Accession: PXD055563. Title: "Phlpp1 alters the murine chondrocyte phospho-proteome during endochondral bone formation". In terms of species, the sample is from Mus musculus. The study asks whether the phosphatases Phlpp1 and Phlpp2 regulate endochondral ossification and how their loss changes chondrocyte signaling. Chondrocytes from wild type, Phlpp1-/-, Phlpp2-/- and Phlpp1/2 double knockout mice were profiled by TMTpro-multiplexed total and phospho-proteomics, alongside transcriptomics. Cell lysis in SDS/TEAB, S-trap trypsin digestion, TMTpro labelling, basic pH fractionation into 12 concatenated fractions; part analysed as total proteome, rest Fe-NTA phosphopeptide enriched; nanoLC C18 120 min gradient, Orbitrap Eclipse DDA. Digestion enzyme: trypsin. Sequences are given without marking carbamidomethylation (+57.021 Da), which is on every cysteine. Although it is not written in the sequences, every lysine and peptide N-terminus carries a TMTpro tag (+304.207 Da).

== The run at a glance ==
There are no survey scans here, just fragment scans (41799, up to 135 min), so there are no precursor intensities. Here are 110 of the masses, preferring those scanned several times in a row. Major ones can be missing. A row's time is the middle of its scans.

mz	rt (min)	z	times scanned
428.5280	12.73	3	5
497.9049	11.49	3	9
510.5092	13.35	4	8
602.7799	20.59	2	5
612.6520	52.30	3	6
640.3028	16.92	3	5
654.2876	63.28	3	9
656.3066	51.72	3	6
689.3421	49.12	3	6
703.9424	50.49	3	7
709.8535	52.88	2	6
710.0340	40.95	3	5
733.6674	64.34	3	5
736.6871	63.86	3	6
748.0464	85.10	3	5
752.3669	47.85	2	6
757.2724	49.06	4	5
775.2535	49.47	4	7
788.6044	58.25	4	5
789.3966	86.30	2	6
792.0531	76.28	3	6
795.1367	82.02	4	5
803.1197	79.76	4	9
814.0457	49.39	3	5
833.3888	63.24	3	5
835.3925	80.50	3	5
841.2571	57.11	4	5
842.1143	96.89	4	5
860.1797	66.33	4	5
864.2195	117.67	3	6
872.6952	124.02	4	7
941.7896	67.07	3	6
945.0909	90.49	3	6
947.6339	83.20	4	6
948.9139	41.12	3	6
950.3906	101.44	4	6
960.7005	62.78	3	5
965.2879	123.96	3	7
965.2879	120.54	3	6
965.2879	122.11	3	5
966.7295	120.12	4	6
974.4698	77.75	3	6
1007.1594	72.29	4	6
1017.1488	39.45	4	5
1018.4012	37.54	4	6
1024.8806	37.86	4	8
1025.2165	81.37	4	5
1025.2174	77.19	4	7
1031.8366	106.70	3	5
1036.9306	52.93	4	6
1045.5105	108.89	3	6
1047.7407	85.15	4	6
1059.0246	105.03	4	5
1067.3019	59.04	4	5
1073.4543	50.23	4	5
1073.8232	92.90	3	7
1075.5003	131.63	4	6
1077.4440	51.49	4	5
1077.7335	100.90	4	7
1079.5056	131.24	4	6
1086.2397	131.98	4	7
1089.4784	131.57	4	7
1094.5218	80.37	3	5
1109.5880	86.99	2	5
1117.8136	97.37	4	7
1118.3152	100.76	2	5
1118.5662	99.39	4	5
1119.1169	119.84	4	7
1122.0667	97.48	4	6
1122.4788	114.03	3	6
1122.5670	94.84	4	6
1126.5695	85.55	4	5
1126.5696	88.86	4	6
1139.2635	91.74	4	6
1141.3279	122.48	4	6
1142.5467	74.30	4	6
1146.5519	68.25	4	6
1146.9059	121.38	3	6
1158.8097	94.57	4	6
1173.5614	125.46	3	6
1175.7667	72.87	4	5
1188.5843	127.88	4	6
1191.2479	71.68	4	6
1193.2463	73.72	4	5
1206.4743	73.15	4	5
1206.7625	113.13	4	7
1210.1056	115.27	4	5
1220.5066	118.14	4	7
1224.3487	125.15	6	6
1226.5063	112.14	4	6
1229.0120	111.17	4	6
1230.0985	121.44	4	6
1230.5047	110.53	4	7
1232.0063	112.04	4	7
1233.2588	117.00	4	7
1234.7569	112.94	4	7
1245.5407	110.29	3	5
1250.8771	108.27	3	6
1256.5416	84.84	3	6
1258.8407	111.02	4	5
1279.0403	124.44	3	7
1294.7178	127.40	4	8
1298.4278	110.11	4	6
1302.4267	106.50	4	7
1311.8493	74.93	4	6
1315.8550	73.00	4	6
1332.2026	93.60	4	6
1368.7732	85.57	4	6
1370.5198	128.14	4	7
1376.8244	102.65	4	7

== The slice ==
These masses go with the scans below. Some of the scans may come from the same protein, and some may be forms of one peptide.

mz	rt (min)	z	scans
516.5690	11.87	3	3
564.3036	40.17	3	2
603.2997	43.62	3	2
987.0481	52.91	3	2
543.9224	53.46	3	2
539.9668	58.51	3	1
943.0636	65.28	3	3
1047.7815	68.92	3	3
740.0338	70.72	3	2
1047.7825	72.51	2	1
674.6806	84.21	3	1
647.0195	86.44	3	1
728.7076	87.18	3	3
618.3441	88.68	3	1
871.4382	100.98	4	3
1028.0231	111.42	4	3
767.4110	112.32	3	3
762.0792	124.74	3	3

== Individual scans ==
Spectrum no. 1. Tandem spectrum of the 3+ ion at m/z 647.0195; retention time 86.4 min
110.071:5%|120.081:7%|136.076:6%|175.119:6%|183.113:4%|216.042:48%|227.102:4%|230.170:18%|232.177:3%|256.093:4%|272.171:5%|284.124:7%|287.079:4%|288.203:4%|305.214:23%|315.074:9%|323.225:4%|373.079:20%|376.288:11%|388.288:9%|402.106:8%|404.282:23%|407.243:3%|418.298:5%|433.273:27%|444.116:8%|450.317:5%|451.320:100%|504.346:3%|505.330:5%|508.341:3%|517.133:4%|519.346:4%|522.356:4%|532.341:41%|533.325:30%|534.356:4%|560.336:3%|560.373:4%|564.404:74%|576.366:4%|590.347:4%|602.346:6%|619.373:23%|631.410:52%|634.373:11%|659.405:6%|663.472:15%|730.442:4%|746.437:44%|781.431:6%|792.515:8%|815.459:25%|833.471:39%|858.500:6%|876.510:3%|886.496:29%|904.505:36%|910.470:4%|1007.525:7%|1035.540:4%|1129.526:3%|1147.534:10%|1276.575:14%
Peak identities:
m/z 451.320: y1 +K
m/z 564.404: y2 +I
m/z 663.472: y3 +V
m/z 792.515: y4 +E
m/z 1035.540: y5 +Y[+79.9663]
m/z 433.273: b1 +Q
m/z 532.341: b2 +V
m/z 631.410: b3 +V
m/z 746.437: b4 +D
m/z 833.471: b5 +S
m/z 904.505: b6 +A
m/z 1147.534: b7 +Y[+79.9663]
m/z 1276.575: b8 +E
m/z 815.459: b5-H2O
m/z 886.496: b6-H2O
m/z 1129.526: b7-H2O
m/z 504.346: a2
m/z 876.510: a6
m/z 287.079: internal AY[+79.9663]-CO
m/z 315.074: internal AY[+79.9663]
m/z 373.079: internal Y[+79.9663]E
m/z 402.106: internal SAY[+79.9663]
m/z 444.116: internal AY[+79.9663]E
m/z 517.133: internal DSAY[+79.9663]
m/z 136.076: imm(Y)
m/z 216.042: imm(Y(ph))
m/z 305.214: cleaved tag
What it could be:
1) QVVDSAY[+79.9663]EVIK | 99%

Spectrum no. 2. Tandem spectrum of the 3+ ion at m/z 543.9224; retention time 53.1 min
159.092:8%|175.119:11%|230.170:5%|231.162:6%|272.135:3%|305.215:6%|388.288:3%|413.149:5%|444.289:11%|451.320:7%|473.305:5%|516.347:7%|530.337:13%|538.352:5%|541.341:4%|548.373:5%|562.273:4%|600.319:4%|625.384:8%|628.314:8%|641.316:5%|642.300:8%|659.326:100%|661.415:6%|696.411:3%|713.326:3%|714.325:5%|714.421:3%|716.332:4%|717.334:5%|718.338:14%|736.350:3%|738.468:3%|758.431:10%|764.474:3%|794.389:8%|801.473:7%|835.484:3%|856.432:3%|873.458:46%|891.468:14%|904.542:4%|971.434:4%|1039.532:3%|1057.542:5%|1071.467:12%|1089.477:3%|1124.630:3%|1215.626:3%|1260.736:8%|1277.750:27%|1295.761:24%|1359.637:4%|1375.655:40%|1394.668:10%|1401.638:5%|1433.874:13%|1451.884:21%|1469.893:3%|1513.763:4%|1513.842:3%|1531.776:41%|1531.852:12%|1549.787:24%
Peak identities:
m/z 175.119: y1 +R
m/z 562.273: y4 +SWN
m/z 659.326: y5 +P
m/z 231.162: b1 2+ +R
m/z 971.434: b5
m/z 272.135: y2-NH3
m/z 641.316: y5-H2O
m/z 642.300: y5-NH3
m/z 1071.467: y9-H3PO4
m/z 541.341: b2-NH3
m/z 758.431: b4-H3PO4
m/z 873.458: b5-H3PO4
m/z 1057.542: b7-H3PO4
m/z 661.415: a3
m/z 159.092: imm(W)
m/z 305.215: cleaved tag
What it could be:
1) RPMS[+79.9663]DPSWNR | 99%

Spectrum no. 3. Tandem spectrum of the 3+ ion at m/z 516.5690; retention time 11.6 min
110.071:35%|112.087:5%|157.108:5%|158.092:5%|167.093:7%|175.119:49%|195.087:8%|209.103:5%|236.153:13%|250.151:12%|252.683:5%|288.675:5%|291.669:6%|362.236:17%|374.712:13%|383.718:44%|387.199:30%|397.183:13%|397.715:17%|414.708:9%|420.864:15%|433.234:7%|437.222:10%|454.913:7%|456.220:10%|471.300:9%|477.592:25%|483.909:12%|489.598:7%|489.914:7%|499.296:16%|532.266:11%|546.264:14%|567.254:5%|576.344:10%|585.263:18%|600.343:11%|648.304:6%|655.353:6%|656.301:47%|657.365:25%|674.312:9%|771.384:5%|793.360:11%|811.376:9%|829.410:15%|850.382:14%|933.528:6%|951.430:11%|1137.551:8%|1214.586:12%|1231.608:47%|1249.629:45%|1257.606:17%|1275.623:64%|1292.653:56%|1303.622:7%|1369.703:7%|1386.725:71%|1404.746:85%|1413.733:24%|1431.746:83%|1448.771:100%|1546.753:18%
Peak identities:
m/z 175.119: y1 +R
m/z 387.199: y3 +PD
m/z 362.236: b1 +G
m/z 499.296: b2 +H
m/z 250.151: b2 2+
m/z 600.343: b3 +T
m/z 657.365: b4 +G
m/z 397.715: b5 2+ +H
m/z 433.234: b6 2+ +A
m/z 157.108: y1-H2O
m/z 158.092: y1-NH3
m/z 456.220: y4-H3PO4
m/z 585.263: y5-H3PO4
m/z 656.301: y6-H3PO4
m/z 793.360: y7-H3PO4
m/z 397.183: y7-H3PO4 2+
m/z 850.382: y8-H3PO4
m/z 951.430: y9-H3PO4
m/z 291.669: b3-H2O 2+
m/z 532.266: b8-H3PO4 2+
m/z 471.300: a2
m/z 483.909: precursor-H3PO4 3+
m/z 110.071: imm(H)
m/z 112.087: imm(R-NH3)
What it could be:
1) GHTGHAES[+79.9663]PDR | 99%

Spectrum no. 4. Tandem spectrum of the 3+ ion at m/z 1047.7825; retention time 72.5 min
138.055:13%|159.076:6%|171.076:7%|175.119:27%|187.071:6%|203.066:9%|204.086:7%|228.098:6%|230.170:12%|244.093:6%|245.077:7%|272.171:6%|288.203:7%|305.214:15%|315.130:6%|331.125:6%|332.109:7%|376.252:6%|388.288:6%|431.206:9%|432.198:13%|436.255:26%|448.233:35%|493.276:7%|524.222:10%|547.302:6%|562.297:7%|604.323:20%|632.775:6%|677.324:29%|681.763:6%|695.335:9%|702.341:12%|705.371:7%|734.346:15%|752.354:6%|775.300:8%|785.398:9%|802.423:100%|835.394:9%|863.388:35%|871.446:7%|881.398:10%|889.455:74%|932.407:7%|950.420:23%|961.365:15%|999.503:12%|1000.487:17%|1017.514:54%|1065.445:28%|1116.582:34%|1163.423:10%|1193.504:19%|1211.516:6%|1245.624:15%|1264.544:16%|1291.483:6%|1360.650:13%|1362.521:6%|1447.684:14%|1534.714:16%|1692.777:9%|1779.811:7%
Peak identities:
m/z 175.119: y1 +R
m/z 288.203: y2 +L
m/z 448.233: y3 +C
m/z 547.302: y4 +V
m/z 604.323: y5 +G
m/z 705.371: y6 +T
m/z 802.423: y7 +P
m/z 889.455: y8 +S
m/z 1017.514: y9 +Q
m/z 1116.582: y10 +V
m/z 1245.624: y11 +E
m/z 1360.650: y12 +D
m/z 1447.684: y13 +S
m/z 1534.714: y14 +S
m/z 1692.777: y16 +GT
m/z 1779.811: y17 +S
m/z 436.255: b1 +M
m/z 493.276: b2 +G
m/z 775.300: b4 +S[+79.9663]D
m/z 961.365: b6 +GE
m/z 1163.423: b8 +SD
m/z 1291.483: b9 +Q
m/z 1362.521: b10 +A
m/z 431.206: y3-NH3
m/z 785.398: y7-NH3
m/z 871.446: y8-H2O
m/z 999.503: y9-H2O
m/z 1000.487: y9-NH3
m/z 562.297: b3-H3PO4
m/z 677.324: b4-H3PO4
m/z 734.346: b5-H3PO4
m/z 863.388: b6-H3PO4
m/z 950.420: b7-H3PO4
m/z 1065.445: b8-H3PO4
m/z 1193.504: b9-H3PO4
m/z 1264.544: b10-H3PO4
m/z 159.076: internal AS
m/z 187.071: internal GE
m/z 203.066: internal SD
m/z 244.093: internal DQ
m/z 245.077: internal DE
m/z 315.130: internal DQA
m/z 331.125: internal SDQ
m/z 332.109: internal ESD
m/z 305.214: cleaved tag
What it could be:
1) MGS[+79.9663]DGESDQASGTSSDEVQSPTGVCLR | 98%

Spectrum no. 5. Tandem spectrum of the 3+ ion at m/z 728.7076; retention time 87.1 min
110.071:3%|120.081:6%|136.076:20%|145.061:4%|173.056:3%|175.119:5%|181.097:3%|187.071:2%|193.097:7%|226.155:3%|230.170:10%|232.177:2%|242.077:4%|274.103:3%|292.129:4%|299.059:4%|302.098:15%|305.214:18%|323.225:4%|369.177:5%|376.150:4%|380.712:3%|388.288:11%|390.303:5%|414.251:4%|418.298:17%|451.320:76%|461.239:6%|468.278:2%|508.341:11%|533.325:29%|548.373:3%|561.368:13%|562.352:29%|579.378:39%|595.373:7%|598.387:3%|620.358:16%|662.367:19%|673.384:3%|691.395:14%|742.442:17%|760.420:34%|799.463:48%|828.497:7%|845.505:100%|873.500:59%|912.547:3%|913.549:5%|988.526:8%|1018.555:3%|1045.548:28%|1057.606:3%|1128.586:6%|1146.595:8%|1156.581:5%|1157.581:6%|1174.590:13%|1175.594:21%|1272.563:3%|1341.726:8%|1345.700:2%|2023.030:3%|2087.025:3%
Peak identities:
m/z 451.320: y1 +K
m/z 579.378: y2 +Q
m/z 742.442: y3 +Y
m/z 799.463: y4 +G
m/z 912.547: y5 +L
m/z 418.298: b1 +I
m/z 533.325: b2 +D
m/z 1272.563: b9
m/z 561.368: y2-H2O
m/z 562.352: y2-NH3
m/z 673.384: b4-H3PO4
m/z 760.420: b5-H3PO4
m/z 873.500: b6-H3PO4
m/z 988.526: b7-H3PO4
m/z 1045.548: b8-H3PO4
m/z 1174.590: b9-H3PO4
m/z 390.303: a1
m/z 145.061: internal N[+0.9840]G-CO
m/z 173.056: internal N[+0.9840]G
m/z 187.071: internal GE
m/z 292.129: internal YQ
m/z 302.098: internal N[+0.9840]GE
m/z 136.076: imm(Y)
m/z 305.214: cleaved tag
What it could be:
1) IDS[+79.9663]ASLN[+0.9840]GELGYQK | 90%

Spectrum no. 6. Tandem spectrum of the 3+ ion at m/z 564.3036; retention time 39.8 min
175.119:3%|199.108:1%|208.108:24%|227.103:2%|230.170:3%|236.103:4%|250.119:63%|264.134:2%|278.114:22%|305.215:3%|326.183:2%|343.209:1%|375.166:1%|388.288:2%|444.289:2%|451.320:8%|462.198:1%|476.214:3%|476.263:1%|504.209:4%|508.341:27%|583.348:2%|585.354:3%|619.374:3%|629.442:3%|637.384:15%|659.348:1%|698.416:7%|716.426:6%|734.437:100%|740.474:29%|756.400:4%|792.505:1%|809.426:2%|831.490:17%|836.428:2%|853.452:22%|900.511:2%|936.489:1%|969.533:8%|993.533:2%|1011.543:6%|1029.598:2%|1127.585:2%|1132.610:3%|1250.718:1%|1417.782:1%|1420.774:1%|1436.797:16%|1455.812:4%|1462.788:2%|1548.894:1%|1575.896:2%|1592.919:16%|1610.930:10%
Peak identities:
m/z 175.119: y1 +R
m/z 343.209: y3 +PA
m/z 659.348: y6 +SQT
m/z 756.400: y7 +P
m/z 853.452: y8 +P
m/z 326.183: y3-NH3
m/z 836.428: y8-NH3
m/z 936.489: y9-H3PO4
m/z 1132.610: y11-H3PO4
m/z 740.474: b4-H3PO4
m/z 1250.718: b9-H3PO4
m/z 629.442: a3
m/z 305.215: cleaved tag
What it could be:
1) RPVT[+79.9663]PPSQTPAR | 99%

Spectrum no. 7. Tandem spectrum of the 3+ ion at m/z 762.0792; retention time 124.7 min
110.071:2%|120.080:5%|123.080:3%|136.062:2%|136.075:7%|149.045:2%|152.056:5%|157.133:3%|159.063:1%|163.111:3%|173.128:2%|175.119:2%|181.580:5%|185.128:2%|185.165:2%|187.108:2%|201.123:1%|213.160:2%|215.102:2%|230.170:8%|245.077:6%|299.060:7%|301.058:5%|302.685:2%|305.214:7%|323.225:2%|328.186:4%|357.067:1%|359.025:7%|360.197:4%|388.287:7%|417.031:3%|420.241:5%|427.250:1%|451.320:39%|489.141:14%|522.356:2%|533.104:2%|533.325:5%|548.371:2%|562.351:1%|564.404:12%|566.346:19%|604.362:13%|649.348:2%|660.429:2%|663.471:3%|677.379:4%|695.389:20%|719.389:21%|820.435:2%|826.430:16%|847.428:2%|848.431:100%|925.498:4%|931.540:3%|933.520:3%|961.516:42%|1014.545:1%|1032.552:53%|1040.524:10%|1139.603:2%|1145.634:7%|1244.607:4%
Peak identities:
m/z 451.320: y1 +K
m/z 566.346: y2 +D
m/z 695.389: y3 +E
m/z 826.430: y4 +M
m/z 925.498: y5 +V
m/z 1040.524: y6 +D
m/z 1139.603: y7 +V
m/z 420.241: b1 +D
m/z 533.325: b2 +L
m/z 604.362: b3 +A
m/z 719.389: b4 +D
m/z 848.431: b5 +E
m/z 961.516: b6 +L
m/z 1032.552: b7 +A
m/z 1145.634: b8 +L
m/z 677.379: y3-H2O
m/z 1014.545: b7-H2O
m/z 820.435: a5
m/z 933.520: a6
m/z 157.133: internal LA-CO
m/z 185.128: internal LA
m/z 185.165: internal LV-CO
m/z 187.108: internal VD-CO
m/z 213.160: internal LV
m/z 215.102: internal VD
m/z 245.077: internal DE
m/z 328.186: internal LVD
m/z 305.214: cleaved tag
What it could be:
1) DLADELALVDVMEDK | 99%

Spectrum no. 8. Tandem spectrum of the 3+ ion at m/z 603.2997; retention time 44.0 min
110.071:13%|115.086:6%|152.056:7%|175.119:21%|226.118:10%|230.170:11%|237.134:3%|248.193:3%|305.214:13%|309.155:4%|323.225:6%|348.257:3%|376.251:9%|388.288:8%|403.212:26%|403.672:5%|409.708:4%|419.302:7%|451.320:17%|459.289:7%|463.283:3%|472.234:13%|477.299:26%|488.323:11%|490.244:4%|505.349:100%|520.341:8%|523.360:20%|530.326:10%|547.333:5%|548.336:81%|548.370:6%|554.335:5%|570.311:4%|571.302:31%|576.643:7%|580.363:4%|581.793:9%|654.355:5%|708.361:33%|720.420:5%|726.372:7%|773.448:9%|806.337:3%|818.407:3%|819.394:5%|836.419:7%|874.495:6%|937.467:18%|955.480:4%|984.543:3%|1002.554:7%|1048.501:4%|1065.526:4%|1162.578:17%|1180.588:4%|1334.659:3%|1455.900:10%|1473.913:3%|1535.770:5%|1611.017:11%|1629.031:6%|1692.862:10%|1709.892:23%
Peak identities:
m/z 175.119: y1 +R
m/z 403.212: y3 +PM
m/z 806.337: y6 +HVS[+79.9663]
m/z 403.672: y6 2+
m/z 376.251: b1 +A
m/z 477.299: b2 +T
m/z 548.336: b3 +A
m/z 773.448: b5 +PQ
m/z 874.495: b6 +T
m/z 1002.554: b7 +Q
m/z 570.311: b8 2+ +H
m/z 472.234: y4-H3PO4
m/z 571.302: y5-H3PO4
m/z 708.361: y6-H3PO4
m/z 836.419: y7-H3PO4
m/z 937.467: y8-H3PO4
m/z 1065.526: y9-H3PO4
m/z 1162.578: y10-H3PO4
m/z 581.793: y10-H3PO4 2+
m/z 1334.659: y12-H3PO4
m/z 459.289: b2-H2O
m/z 530.326: b3-H2O
m/z 984.543: b7-H2O
m/z 654.355: b10-H3PO4 2+
m/z 348.257: a1
m/z 520.341: a3
m/z 226.118: internal PQ
m/z 237.134: internal HV
m/z 110.071: imm(H)
m/z 305.214: cleaved tag
What it could be:
1) ATAPQTQHVS[+79.9663]PMR | 99%

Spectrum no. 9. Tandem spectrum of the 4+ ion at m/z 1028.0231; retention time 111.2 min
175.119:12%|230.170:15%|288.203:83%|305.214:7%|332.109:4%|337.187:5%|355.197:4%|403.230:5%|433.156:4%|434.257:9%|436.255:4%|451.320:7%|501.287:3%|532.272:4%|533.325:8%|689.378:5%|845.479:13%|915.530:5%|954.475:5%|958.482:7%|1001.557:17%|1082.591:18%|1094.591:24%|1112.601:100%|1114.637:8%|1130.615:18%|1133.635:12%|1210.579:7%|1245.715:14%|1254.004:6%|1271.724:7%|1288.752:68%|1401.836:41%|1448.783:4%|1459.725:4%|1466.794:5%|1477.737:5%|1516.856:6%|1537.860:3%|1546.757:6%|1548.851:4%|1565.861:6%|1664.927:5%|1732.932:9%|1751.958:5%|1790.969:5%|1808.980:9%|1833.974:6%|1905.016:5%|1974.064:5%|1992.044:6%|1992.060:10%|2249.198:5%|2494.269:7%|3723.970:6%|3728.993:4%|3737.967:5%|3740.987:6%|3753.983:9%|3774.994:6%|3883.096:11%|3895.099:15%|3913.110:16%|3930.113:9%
Peak identities:
m/z 175.119: y1 +R
m/z 288.203: y2 +L
m/z 403.230: y3 +D
m/z 532.272: y4 +E
m/z 1288.752: y8
m/z 1401.836: y9 +I
m/z 1516.856: y10 +D
m/z 1732.932: y12 +SE
m/z 1833.974: y13 +T
m/z 1905.016: y14 +A
m/z 1992.060: y15 +S
m/z 2249.198: y18 +SGI
m/z 434.257: b1 +E
m/z 533.325: b2 +V
m/z 1271.724: y8-NH3
m/z 689.378: b4-H3PO4
m/z 845.479: b5-H3PO4
m/z 1130.615: b8-H3PO4
m/z 1210.579: b8-H2O
m/z 1477.737: b11-H2O
m/z 332.109: internal SED
m/z 433.156: internal TSED
m/z 1001.557: internal PNKIED
m/z 305.214: cleaved tag
What it could be:
1) EVSS[+79.9663]RPSTPGLS[+79.9663]VVSGISATSEDIPNKIEDLR | 30%
2) EVS[+79.9663]SRPSTPGLS[+79.9663]VVSGISATSEDIPNKIEDLR | 20%
3) EVSSRPST[+79.9663]PGLS[+79.9663]VVSGISATSEDIPNKIEDLR | 10%
4) EVSS[+79.9663]RPST[+79.9663]PGLSVVSGISATSEDIPNKIEDLR | 5%
5) other | 35%

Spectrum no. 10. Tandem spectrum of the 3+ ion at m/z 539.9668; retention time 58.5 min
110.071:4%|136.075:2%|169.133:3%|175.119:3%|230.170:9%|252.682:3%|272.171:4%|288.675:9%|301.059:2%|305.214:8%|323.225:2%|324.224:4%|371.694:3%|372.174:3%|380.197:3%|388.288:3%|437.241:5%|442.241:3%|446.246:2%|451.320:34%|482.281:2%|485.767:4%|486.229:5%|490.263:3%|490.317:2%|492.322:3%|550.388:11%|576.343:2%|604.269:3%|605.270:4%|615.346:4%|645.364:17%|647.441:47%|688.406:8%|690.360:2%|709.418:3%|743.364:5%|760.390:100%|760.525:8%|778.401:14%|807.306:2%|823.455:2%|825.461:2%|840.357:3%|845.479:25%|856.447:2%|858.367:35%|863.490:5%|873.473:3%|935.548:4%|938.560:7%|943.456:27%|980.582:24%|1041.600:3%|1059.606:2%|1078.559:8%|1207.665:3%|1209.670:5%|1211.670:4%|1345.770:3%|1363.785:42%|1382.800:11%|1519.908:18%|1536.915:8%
Peak identities:
m/z 451.320: y1 +K
m/z 550.388: y2 +V
m/z 647.441: y3 +P
m/z 324.224: y3 2+
m/z 760.525: y4 +I
m/z 576.343: b2 +RD
m/z 288.675: b2 2+
m/z 372.174: b3 2+ +S[+79.9663]
m/z 858.367: b4 +D
m/z 486.229: b5 2+ +I
m/z 1059.606: y7-H3PO4
m/z 645.364: b3-H3PO4
m/z 760.390: b4-H3PO4
m/z 840.357: b4-H2O
m/z 873.473: b5-H3PO4
m/z 437.241: b5-H3PO4 2+
m/z 485.767: b6-H3PO4 2+
m/z 305.214: cleaved tag
What it could be:
1) RDS[+79.9663]DIPVK | 99%

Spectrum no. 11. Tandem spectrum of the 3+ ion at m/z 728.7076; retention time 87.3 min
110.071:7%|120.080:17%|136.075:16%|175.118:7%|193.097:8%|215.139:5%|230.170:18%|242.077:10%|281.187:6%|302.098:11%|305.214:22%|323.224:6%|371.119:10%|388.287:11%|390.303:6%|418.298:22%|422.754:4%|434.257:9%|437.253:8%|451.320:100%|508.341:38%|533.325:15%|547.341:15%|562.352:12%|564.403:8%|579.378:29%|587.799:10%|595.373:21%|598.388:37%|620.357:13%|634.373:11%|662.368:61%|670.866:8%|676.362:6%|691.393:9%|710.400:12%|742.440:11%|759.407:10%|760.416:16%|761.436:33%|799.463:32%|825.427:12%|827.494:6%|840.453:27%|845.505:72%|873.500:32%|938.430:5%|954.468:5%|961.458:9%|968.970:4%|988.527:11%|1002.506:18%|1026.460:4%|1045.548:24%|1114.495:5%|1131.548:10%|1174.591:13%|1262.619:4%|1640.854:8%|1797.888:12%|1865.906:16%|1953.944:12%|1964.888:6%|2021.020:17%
The same precursor as scan 5 and at about the same time. A modification may sit on another residue here, which would move the fragments between the two sites. The peaks in common include scan 5's b1, b2, y1, y2, y3 and y4.
Peak identities:
m/z 451.320: y1 +K
m/z 579.378: y2 +Q
m/z 742.440: y3 +Y
m/z 799.463: y4 +G
m/z 418.298: b1 +I
m/z 533.325: b2 +D
m/z 620.357: b3 +S
m/z 691.393: b4 +A
m/z 562.352: y2-NH3
m/z 760.416: b5-H3PO4
m/z 873.500: b6-H3PO4
m/z 988.527: b7-H3PO4
m/z 1045.548: b8-H3PO4
m/z 1174.591: b9-H3PO4
m/z 390.303: a1
m/z 302.098: internal N[+0.9840]GE
m/z 136.075: imm(Y)
m/z 305.214: cleaved tag
What it could be:
1) IDSAS[+79.9663]LN[+0.9840]GELGYQK | 90%

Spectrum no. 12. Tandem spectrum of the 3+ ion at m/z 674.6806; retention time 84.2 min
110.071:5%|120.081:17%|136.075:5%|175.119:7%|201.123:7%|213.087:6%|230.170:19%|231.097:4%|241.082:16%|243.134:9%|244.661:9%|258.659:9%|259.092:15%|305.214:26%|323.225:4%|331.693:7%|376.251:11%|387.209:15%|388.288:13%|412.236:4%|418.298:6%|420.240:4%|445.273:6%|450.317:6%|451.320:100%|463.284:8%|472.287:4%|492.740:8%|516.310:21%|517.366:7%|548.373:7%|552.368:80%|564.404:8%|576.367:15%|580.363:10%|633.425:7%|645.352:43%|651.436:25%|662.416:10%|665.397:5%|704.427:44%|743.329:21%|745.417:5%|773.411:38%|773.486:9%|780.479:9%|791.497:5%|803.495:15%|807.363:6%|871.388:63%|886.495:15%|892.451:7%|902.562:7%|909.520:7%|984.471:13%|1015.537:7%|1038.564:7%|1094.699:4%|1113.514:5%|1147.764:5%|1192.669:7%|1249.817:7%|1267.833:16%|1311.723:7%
Peak identities:
m/z 451.320: y1 +K
m/z 552.368: y2 +T
m/z 651.436: y3 +V
m/z 780.479: y4 +E
m/z 909.520: y5 +E
m/z 1038.564: y6 +E
m/z 376.251: b1 +A
m/z 743.329: b4 +S[+79.9663]AE
m/z 871.388: b5 +Q
m/z 984.471: b6 +I
m/z 1113.514: b7 +E
m/z 633.425: y3-H2O
m/z 445.273: b2-H3PO4
m/z 516.310: b3-H3PO4
m/z 645.352: b4-H3PO4
m/z 773.411: b5-H3PO4
m/z 886.495: b6-H3PO4
m/z 1015.537: b7-H3PO4
m/z 201.123: internal VT
m/z 231.097: internal EE-CO
m/z 241.082: internal EE-H2O
m/z 243.134: internal IE
m/z 259.092: internal EE
m/z 305.214: cleaved tag
What it could be:
1) AS[+79.9663]AEQIEEEVTK | 99%

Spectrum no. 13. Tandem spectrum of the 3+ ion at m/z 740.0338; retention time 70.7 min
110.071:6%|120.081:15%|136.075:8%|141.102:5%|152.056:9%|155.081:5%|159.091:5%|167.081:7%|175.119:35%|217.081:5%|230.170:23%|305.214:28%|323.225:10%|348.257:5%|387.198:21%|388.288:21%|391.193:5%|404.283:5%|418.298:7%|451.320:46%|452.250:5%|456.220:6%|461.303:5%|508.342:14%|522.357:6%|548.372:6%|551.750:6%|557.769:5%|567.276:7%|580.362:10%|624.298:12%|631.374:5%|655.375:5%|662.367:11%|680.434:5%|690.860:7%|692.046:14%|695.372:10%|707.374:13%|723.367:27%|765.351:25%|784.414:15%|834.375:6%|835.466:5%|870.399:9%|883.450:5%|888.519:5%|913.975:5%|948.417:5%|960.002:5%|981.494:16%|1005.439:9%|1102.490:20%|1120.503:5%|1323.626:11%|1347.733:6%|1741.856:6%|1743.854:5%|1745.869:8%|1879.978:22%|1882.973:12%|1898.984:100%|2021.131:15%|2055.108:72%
Peak identities:
m/z 175.119: y1 +R
m/z 387.198: y3 +PD
m/z 723.367: y9 2+
m/z 456.220: y4-H3PO4
m/z 888.519: y5-H3PO4
m/z 1347.733: y9-H3PO4
m/z 883.450: b6-CH4SO
m/z 707.374: precursor-H3PO4 3+
m/z 136.075: imm(Y)
m/z 159.091: imm(W)
m/z 305.214: cleaved tag
What it could be:
1) GTM[+15.9949]YSSWVKS[+79.9663]PDR | 90%

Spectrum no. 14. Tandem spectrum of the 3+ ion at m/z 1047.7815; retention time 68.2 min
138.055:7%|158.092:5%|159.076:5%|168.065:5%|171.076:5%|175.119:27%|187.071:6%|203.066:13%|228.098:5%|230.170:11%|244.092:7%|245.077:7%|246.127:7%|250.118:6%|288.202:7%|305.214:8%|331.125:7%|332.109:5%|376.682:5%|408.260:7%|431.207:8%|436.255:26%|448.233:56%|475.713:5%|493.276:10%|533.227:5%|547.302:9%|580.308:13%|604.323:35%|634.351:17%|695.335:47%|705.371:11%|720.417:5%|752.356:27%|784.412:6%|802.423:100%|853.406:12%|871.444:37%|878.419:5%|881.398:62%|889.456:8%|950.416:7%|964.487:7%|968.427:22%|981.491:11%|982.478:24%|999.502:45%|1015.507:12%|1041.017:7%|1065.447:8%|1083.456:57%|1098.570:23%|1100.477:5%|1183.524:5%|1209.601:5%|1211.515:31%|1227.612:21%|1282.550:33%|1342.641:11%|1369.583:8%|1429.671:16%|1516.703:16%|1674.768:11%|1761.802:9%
The same precursor as scan 4, but 4 min earlier. A modification may sit on another residue here, which would move the fragments between the two sites. The peaks in common include that scan's b2, y1, y2, y3, y4, y5, y6 and y7.
Peak identities:
m/z 175.119: y1 +R
m/z 288.202: y2 +L
m/z 448.233: y3 +C
m/z 547.302: y4 +V
m/z 604.323: y5 +G
m/z 705.371: y6 +T
m/z 802.423: y7 +P
m/z 436.255: b1 +M
m/z 493.276: b2 +G
m/z 580.308: b3 +S
m/z 695.335: b4 +D
m/z 752.356: b5 +G
m/z 881.398: b6 +E
m/z 968.427: b7 +S
m/z 1083.456: b8 +D
m/z 1211.515: b9 +Q
m/z 1282.550: b10 +A
m/z 1369.583: b11 +S
m/z 158.092: y1-NH3
m/z 431.207: y3-NH3
m/z 784.412: y7-H2O
m/z 871.444: y8-H3PO4
m/z 999.502: y9-H3PO4
m/z 1098.570: y10-H3PO4
m/z 1227.612: y11-H3PO4
m/z 1342.641: y12-H3PO4
m/z 1429.671: y13-H3PO4
m/z 1516.703: y14-H3PO4
m/z 1674.768: y16-H3PO4
m/z 1761.802: y17-H3PO4
m/z 950.416: b7-H2O
m/z 1065.447: b8-H2O
m/z 408.260: a1
m/z 853.406: a6
m/z 1183.524: a9
m/z 159.076: internal AS
m/z 187.071: internal GE
m/z 203.066: internal SD
m/z 244.092: internal DQ
m/z 245.077: internal DE
m/z 331.125: internal SDQ
m/z 332.109: internal ESD
m/z 305.214: cleaved tag
What it could be:
1) MGSDGESDQASGTSSDEVQS[+79.9663]PTGVCLR | 99%

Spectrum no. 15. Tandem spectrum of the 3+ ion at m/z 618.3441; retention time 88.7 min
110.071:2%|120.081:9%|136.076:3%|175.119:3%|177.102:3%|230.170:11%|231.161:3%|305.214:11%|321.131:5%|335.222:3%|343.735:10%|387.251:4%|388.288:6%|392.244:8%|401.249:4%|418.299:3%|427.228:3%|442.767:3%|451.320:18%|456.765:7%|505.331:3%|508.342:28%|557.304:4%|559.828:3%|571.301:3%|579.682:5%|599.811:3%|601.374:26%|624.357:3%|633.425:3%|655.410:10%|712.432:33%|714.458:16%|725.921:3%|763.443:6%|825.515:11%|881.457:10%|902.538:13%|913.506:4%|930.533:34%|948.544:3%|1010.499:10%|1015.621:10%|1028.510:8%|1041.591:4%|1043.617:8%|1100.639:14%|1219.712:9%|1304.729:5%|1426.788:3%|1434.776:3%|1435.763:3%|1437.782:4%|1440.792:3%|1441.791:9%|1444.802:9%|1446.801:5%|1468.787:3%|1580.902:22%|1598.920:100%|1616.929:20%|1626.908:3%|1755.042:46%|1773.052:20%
Peak identities:
m/z 451.320: y1 +K
m/z 508.342: y2 +G
m/z 655.410: y3 +F
m/z 712.432: y4 +G
m/z 825.515: y5 +I
m/z 1041.591: y7 +SE
m/z 231.161: b1 2+ +R
m/z 1028.510: b6
m/z 571.301: b7 2+ +I
m/z 599.811: b8 2+ +G
m/z 601.374: b3-H3PO4
m/z 714.458: b4-H3PO4
m/z 881.457: b5-H2O
m/z 401.249: b5-H3PO4 2+
m/z 930.533: b6-H3PO4
m/z 1010.499: b6-H2O
m/z 1043.617: b7-H3PO4
m/z 1100.639: b8-H3PO4
m/z 624.357: b9-H3PO4 2+
m/z 1304.729: b10-H3PO4
m/z 120.081: imm(F)
m/z 305.214: cleaved tag
What it could be:
1) RAS[+79.9663]LSEIGFGK | 99%

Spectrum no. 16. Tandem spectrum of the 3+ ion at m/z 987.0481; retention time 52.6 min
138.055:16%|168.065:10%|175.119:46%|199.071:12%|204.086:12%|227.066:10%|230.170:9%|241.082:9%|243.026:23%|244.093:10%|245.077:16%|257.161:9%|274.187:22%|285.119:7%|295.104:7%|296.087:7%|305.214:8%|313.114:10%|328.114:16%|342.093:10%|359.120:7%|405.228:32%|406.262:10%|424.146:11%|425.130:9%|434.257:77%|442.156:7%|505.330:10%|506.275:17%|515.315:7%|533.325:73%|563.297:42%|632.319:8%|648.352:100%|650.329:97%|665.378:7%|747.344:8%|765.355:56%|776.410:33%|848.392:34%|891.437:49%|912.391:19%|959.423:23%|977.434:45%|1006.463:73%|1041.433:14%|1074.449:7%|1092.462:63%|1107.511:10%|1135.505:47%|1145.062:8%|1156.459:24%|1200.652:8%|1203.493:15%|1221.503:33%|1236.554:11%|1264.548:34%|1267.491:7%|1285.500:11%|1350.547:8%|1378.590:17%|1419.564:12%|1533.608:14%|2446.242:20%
Peak identities:
m/z 175.119: y1 +R
m/z 274.187: y2 +V
m/z 405.228: y3 +M
m/z 506.275: y4 +T
m/z 563.297: y5 +G
m/z 650.329: y6 +S
m/z 765.355: y7 +D
m/z 912.391: y8 +M[+15.9949]
m/z 1041.433: y9 +E
m/z 1156.459: y10 +D
m/z 1285.500: y11 +E
m/z 434.257: b1 +E
m/z 533.325: b2 +V
m/z 648.352: b3 +D
m/z 776.410: b4 +Q
m/z 891.437: b5 +D
m/z 1006.463: b6 +D
m/z 1135.505: b7 +E
m/z 1264.548: b8 +E
m/z 1378.590: b9 +N
m/z 257.161: y2-NH3
m/z 632.319: y6-H2O
m/z 747.344: y7-H2O
m/z 848.392: y8-CH4SO
m/z 977.434: y9-CH4SO
m/z 1092.462: y10-CH4SO
m/z 1221.503: y11-CH4SO
m/z 1267.491: y11-H2O
m/z 1350.547: y12-CH4SO
m/z 515.315: b2-H2O
m/z 406.262: a1
m/z 505.330: a2
m/z 1107.511: a7
m/z 1236.554: a8
m/z 227.066: internal DE-H2O
m/z 244.093: internal DQ
m/z 245.077: internal DE
m/z 359.120: internal DQD
m/z 305.214: cleaved tag
What it could be:
1) EVDQDDEENS[+79.9663]EEDEM[+15.9949]DSGTMVR | 99%

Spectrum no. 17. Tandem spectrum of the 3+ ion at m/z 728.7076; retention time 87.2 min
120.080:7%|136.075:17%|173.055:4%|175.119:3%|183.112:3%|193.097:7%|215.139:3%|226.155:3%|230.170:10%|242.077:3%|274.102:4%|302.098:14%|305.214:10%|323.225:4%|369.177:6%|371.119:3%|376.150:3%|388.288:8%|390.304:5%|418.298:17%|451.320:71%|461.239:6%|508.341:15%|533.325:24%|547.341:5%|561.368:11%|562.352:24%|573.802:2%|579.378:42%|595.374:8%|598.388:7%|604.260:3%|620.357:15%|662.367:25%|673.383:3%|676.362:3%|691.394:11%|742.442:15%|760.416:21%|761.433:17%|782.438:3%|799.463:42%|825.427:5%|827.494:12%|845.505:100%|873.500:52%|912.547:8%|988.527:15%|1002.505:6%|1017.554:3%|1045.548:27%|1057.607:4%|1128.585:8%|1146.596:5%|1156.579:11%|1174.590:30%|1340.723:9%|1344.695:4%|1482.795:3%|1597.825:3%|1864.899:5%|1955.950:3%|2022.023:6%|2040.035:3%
The same precursor as scan 5 and at about the same time. A modification may sit on another residue here, which would move the fragments between the two sites. Recurring here: scan 5's b1, b2, y1, y2, y3, y4 and y5.
Peak identities:
m/z 451.320: y1 +K
m/z 579.378: y2 +Q
m/z 742.442: y3 +Y
m/z 799.463: y4 +G
m/z 912.547: y5 +L
m/z 418.298: b1 +I
m/z 533.325: b2 +D
m/z 620.357: b3 +S
m/z 691.394: b4 +A
m/z 561.368: y2-H2O
m/z 562.352: y2-NH3
m/z 782.438: y4-NH3
m/z 673.383: b4-H2O
m/z 760.416: b5-H3PO4
m/z 873.500: b6-H3PO4
m/z 988.527: b7-H3PO4
m/z 1045.548: b8-H3PO4
m/z 1174.590: b9-H3PO4
m/z 1344.695: b11-H3PO4
m/z 390.304: a1
m/z 173.055: internal N[+0.9840]G
m/z 274.102: internal DSA
m/z 302.098: internal N[+0.9840]GE
m/z 136.075: imm(Y)
m/z 305.214: cleaved tag
What it could be:
1) IDSAS[+79.9663]LN[+0.9840]GELGYQK | 90%

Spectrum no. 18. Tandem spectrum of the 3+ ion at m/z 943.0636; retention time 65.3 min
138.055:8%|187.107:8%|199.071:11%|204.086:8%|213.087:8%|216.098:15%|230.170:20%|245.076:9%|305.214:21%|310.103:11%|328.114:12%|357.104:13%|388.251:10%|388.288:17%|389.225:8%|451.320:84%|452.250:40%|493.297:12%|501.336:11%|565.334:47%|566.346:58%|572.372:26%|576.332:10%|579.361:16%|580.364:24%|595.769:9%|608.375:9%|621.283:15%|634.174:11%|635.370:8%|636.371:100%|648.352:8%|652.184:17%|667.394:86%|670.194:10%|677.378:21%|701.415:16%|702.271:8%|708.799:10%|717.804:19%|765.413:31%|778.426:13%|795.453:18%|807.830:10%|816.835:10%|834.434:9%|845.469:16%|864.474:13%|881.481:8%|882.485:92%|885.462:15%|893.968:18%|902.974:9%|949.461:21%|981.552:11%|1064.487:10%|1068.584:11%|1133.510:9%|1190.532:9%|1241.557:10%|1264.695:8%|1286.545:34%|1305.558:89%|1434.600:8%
Peak identities:
m/z 451.320: y1 +K
m/z 566.346: y2 +D
m/z 667.394: y3 +T
m/z 795.453: y4 +Q
m/z 882.485: y5 +S
m/z 981.552: y6 +V
m/z 1068.584: y7 +S
m/z 452.250: b1 +M[+15.9949]
m/z 565.334: b2 +L
m/z 636.371: b3 +A
m/z 765.413: b4 +E
m/z 778.426: y4-NH3
m/z 389.225: y4-H2O 2+
m/z 864.474: y5-H2O
m/z 501.336: b2-CH4SO
m/z 572.372: b3-CH4SO
m/z 701.415: b4-CH4SO
m/z 834.434: b5-H3PO4
m/z 949.461: b6-H3PO4
m/z 1064.487: b7-H3PO4
m/z 608.375: a3
m/z 187.107: internal SV
m/z 216.098: internal SQ
m/z 245.076: internal DE
m/z 305.214: cleaved tag
What it could be:
1) M[+15.9949]LAES[+79.9663]DDS[+79.9663]GDEESVSQTDK | 99%

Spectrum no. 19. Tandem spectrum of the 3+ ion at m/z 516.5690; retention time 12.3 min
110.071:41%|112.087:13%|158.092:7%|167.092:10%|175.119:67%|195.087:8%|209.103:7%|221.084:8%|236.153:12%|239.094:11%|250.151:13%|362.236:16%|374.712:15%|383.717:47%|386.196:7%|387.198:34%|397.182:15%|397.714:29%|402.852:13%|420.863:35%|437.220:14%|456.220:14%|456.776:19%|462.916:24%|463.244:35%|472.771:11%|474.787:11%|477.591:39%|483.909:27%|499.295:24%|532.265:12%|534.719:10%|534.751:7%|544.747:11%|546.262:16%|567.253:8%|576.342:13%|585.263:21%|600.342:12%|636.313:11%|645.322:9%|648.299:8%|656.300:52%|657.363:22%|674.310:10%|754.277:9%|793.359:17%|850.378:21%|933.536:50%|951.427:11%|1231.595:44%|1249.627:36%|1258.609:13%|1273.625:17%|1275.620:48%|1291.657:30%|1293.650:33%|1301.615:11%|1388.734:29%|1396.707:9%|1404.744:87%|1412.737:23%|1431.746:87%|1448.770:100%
Same precursor as scan 3. Recurring here: scan 3's b1, b2, b2 2+, b3, b4, b5 2+, y1 and y3.
Peak identities:
m/z 175.119: y1 +R
m/z 387.198: y3 +PD
m/z 754.277: y6 +AES[+79.9663]
m/z 362.236: b1 +G
m/z 499.295: b2 +H
m/z 250.151: b2 2+
m/z 600.342: b3 +T
m/z 657.363: b4 +G
m/z 397.714: b5 2+ +H
m/z 158.092: y1-NH3
m/z 456.220: y4-H3PO4
m/z 585.263: y5-H3PO4
m/z 656.300: y6-H3PO4
m/z 793.359: y7-H3PO4
m/z 397.182: y7-H3PO4 2+
m/z 850.378: y8-H3PO4
m/z 951.427: y9-H3PO4
m/z 544.747: y10-H3PO4 2+
m/z 532.265: b8-H3PO4 2+
m/z 483.909: precursor-H3PO4 3+
m/z 110.071: imm(H)
m/z 112.087: imm(R-NH3)
What it could be:
1) GHTGHAES[+79.9663]PDR | 99%

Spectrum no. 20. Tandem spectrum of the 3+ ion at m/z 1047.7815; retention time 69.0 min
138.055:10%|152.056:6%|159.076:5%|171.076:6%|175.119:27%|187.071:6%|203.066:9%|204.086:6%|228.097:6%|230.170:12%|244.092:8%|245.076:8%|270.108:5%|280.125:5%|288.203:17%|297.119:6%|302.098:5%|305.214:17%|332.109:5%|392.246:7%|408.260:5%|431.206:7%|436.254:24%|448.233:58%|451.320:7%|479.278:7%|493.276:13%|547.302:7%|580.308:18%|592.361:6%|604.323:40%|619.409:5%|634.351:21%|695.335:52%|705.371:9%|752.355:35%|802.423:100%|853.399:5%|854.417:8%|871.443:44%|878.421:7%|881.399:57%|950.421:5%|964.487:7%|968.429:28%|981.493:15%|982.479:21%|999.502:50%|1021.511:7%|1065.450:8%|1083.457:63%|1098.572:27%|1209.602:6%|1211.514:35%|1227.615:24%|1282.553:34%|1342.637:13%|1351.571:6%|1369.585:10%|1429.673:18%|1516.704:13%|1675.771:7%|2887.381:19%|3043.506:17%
The same precursor as scan 14. Recurring here: scan 14's b11, y1, y2, y3, y4, y5, y6 and y7.
Peak identities:
m/z 175.119: y1 +R
m/z 288.203: y2 +L
m/z 448.233: y3 +C
m/z 547.302: y4 +V
m/z 604.323: y5 +G
m/z 705.371: y6 +T
m/z 802.423: y7 +P
m/z 436.254: b1 +M
m/z 493.276: b2 +G
m/z 580.308: b3 +S
m/z 695.335: b4 +D
m/z 752.355: b5 +G
m/z 881.399: b6 +E
m/z 968.429: b7 +S
m/z 1083.457: b8 +D
m/z 1211.514: b9 +Q
m/z 1282.553: b10 +A
m/z 1369.585: b11 +S
m/z 431.206: y3-NH3
m/z 871.443: y8-H3PO4
m/z 999.502: y9-H3PO4
m/z 1098.572: y10-H3PO4
m/z 1227.615: y11-H3PO4
m/z 1342.637: y12-H3PO4
m/z 1429.673: y13-H3PO4
m/z 1516.704: y14-H3PO4
m/z 950.421: b7-H2O
m/z 1065.450: b8-H2O
m/z 1351.571: b11-H2O
m/z 408.260: a1
m/z 853.399: a6
m/z 159.076: internal AS
m/z 187.071: internal GE
m/z 203.066: internal SD
m/z 244.092: internal DQ
m/z 245.076: internal DE
m/z 302.098: internal DGE
m/z 332.109: internal ESD
m/z 305.214: cleaved tag
What it could be:
1) MGSDGESDQASGTSSDEVQS[+79.9663]PTGVCLR | 99%

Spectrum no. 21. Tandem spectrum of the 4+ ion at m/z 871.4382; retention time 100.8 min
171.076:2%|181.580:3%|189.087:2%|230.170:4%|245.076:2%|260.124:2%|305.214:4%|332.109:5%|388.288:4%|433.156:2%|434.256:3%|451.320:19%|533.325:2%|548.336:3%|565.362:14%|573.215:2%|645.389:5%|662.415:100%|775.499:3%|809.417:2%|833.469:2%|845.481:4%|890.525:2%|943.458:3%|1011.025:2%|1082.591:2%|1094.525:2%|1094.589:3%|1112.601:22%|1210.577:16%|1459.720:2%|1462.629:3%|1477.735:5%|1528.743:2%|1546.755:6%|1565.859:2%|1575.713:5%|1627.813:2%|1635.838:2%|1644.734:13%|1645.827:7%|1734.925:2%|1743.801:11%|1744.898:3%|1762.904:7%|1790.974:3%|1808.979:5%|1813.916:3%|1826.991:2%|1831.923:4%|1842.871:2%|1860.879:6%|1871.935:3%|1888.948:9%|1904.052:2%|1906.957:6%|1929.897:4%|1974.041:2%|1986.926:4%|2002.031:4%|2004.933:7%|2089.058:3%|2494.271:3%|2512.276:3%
Peak identities:
m/z 451.320: y1 +K
m/z 565.362: y2 +N
m/z 662.415: y3 +P
m/z 775.499: y4 +I
m/z 890.525: y5 +D
m/z 434.256: b1 +E
m/z 533.325: b2 +V
m/z 943.458: b5 +S[+79.9663]SR
m/z 1462.629: b10
m/z 1575.713: b11 +L
m/z 1860.879: b14 +SVV
m/z 2004.933: b16 +SG
m/z 548.336: y2-NH3
m/z 645.389: y3-NH3
m/z 845.481: b5-H3PO4
m/z 1210.577: b8-H3PO4
m/z 1477.735: b11-H3PO4
m/z 1644.734: b12-H2O
m/z 1743.801: b13-H2O
m/z 1762.904: b14-H3PO4
m/z 1842.871: b14-H2O
m/z 1929.897: b15-H2O
m/z 1906.957: b16-H3PO4
m/z 1986.926: b16-H2O
m/z 1094.525: b18-NH3 2+
m/z 171.076: internal TS-H2O
m/z 189.087: internal TS
m/z 245.076: internal ED
m/z 260.124: internal SAT
m/z 332.109: internal SED
m/z 433.156: internal TSED
m/z 305.214: cleaved tag
What it could be:
1) EVS[+79.9663]SRPST[+79.9663]PGLSVVSGISATSEDIPNK | 35%
2) EVS[+79.9663]SRPS[+79.9663]TPGLSVVSGISATSEDIPNK | 25%
3) EVSS[+79.9663]RPST[+79.9663]PGLSVVSGISATSEDIPNK | 20%
4) EVSS[+79.9663]RPS[+79.9663]TPGLSVVSGISATSEDIPNK | 15%

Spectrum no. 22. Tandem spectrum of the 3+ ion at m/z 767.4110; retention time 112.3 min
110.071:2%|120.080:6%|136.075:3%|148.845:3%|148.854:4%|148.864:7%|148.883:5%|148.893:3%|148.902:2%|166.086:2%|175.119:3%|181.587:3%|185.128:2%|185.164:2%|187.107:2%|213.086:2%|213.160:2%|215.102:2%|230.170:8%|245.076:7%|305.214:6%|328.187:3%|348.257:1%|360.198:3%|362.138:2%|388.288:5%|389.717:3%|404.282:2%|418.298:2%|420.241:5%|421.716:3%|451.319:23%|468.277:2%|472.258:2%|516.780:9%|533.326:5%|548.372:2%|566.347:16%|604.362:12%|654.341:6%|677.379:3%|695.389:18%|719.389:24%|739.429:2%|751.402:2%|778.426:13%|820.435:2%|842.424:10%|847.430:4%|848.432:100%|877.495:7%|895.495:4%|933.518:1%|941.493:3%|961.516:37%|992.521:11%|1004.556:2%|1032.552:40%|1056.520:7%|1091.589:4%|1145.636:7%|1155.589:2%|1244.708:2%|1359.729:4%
Compared with scan 7, the neutral mass is about 16.00 Da heavier. Shared peaks include scan 7's b4, b5, b6, b7, b8, y1, y2 and y3. Moved by the same mass: that scan's y4 to 842.424, y5 to 941.493, y6 to 1056.520, y7 to 1155.589.
Peak identities:
m/z 451.319: y1 +K
m/z 566.347: y2 +D
m/z 695.389: y3 +E
m/z 842.424: y4 +M[+15.9949]
m/z 421.716: y4 2+
m/z 941.493: y5 +V
m/z 1056.520: y6 +D
m/z 1155.589: y7 +V
m/z 420.241: b1 +D
m/z 533.326: b2 +L
m/z 604.362: b3 +A
m/z 719.389: b4 +D
m/z 848.432: b5 +E
m/z 961.516: b6 +L
m/z 1032.552: b7 +A
m/z 1145.636: b8 +L
m/z 1244.708: b9 +V
m/z 1359.729: b10 +D
m/z 677.379: y3-H2O
m/z 778.426: y4-CH4SO
m/z 389.717: y4-CH4SO 2+
m/z 877.495: y5-CH4SO
m/z 992.521: y6-CH4SO
m/z 1091.589: y7-CH4SO
m/z 820.435: a5
m/z 933.518: a6
m/z 1004.556: a7
m/z 185.128: internal LA
m/z 185.164: internal LV-CO
m/z 187.107: internal VD-CO
m/z 213.160: internal LV
m/z 215.102: internal VD
m/z 245.076: internal DE
m/z 328.187: internal LVD
m/z 362.138: internal DVM[+15.9949]
m/z 305.214: cleaved tag
What it could be:
1) DLADELALVDVM[+15.9949]EDK | 99%

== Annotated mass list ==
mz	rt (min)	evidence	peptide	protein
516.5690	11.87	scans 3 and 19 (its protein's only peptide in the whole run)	GHTGHAES[+79.9663]PDR	Snx29 (rests on one peptide)
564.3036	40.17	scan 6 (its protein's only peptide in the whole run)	RPVT[+79.9663]PPSQTPAR	Tssc4 (rests on one peptide)
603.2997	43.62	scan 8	ATAPQTQHVS[+79.9663]PMR	Eef1d
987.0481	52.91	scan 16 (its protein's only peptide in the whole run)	EVDQDDEENS[+79.9663]EEDEM[+15.9949]DSGTMVR	Stk4 (rests on one peptide)
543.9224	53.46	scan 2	RPMS[+79.9663]DPSWNR	Gapvd1
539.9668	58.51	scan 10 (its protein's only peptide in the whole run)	RDS[+79.9663]DIPVK	Phf13 (rests on one peptide)
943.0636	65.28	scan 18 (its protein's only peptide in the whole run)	M[+15.9949]LAES[+79.9663]DDS[+79.9663]GDEESVSQTDK	Osbp (rests on one peptide)
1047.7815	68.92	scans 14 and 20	MGSDGESDQASGTSSDEVQS[+79.9663]PTGVCLR	Cdk17
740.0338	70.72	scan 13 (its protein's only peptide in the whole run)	GTM[+15.9949]YSSWVKS[+79.9663]PDR	Kmt2e (rests on one peptide)
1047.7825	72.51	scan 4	MGS[+79.9663]DGESDQASGTSSDEVQSPTGVCLR	Cdk17
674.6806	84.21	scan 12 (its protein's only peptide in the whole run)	AS[+79.9663]AEQIEEEVTK	Hars1 (rests on one peptide)
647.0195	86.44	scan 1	QVVDSAY[+79.9663]EVIK	Ldha
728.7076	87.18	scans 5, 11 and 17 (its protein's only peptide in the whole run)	IDSAS[+79.9663]LN[+0.9840]GELGYQK	Snx29 (rests on one peptide)
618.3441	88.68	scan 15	RAS[+79.9663]LSEIGFGK	Cdk17
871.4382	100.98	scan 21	EVS[+79.9663]SRPST[+79.9663]PGLSVVSGISATSEDIPNK (site uncertain)	Gapvd1
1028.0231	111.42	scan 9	EVSS[+79.9663]RPSTPGLS[+79.9663]VVSGISATSEDIPNKIEDLR (only a guess)	Gapvd1, if the peptide is right
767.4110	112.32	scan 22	DLADELALVDVM[+15.9949]EDK	Ldha
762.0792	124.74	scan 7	DLADELALVDVMEDK	Ldha

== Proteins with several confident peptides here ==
- Scans 1, 7 and 22: 2 peptides of L-lactate dehydrogenase A chain (Ldha, P06151). These scans cover residues 43-57 and 233-243 of its 332 residues.
- Scans 2 and 21: 2 peptides of GTPase-activating protein and VPS9 domain-containing protein 1 (Gapvd1, Q6PAR5). These scans cover residues 755-781 and 911-920 of its 1458 residues. Scan 9 may belong here too.
- Scans 3, 5, 11, 17 and 19: 2 peptides of Sorting nexin-29 (Snx29, Q9D3S3). These scans cover residues 326-339 and 364-374 of its 818 residues.
- Scans 4, 14, 15 and 20: 2 peptides of Cyclin-dependent kinase 17 (Cdk17, Q8K0D0). These scans cover residues 103-129 and 178-188 of its 523 residues.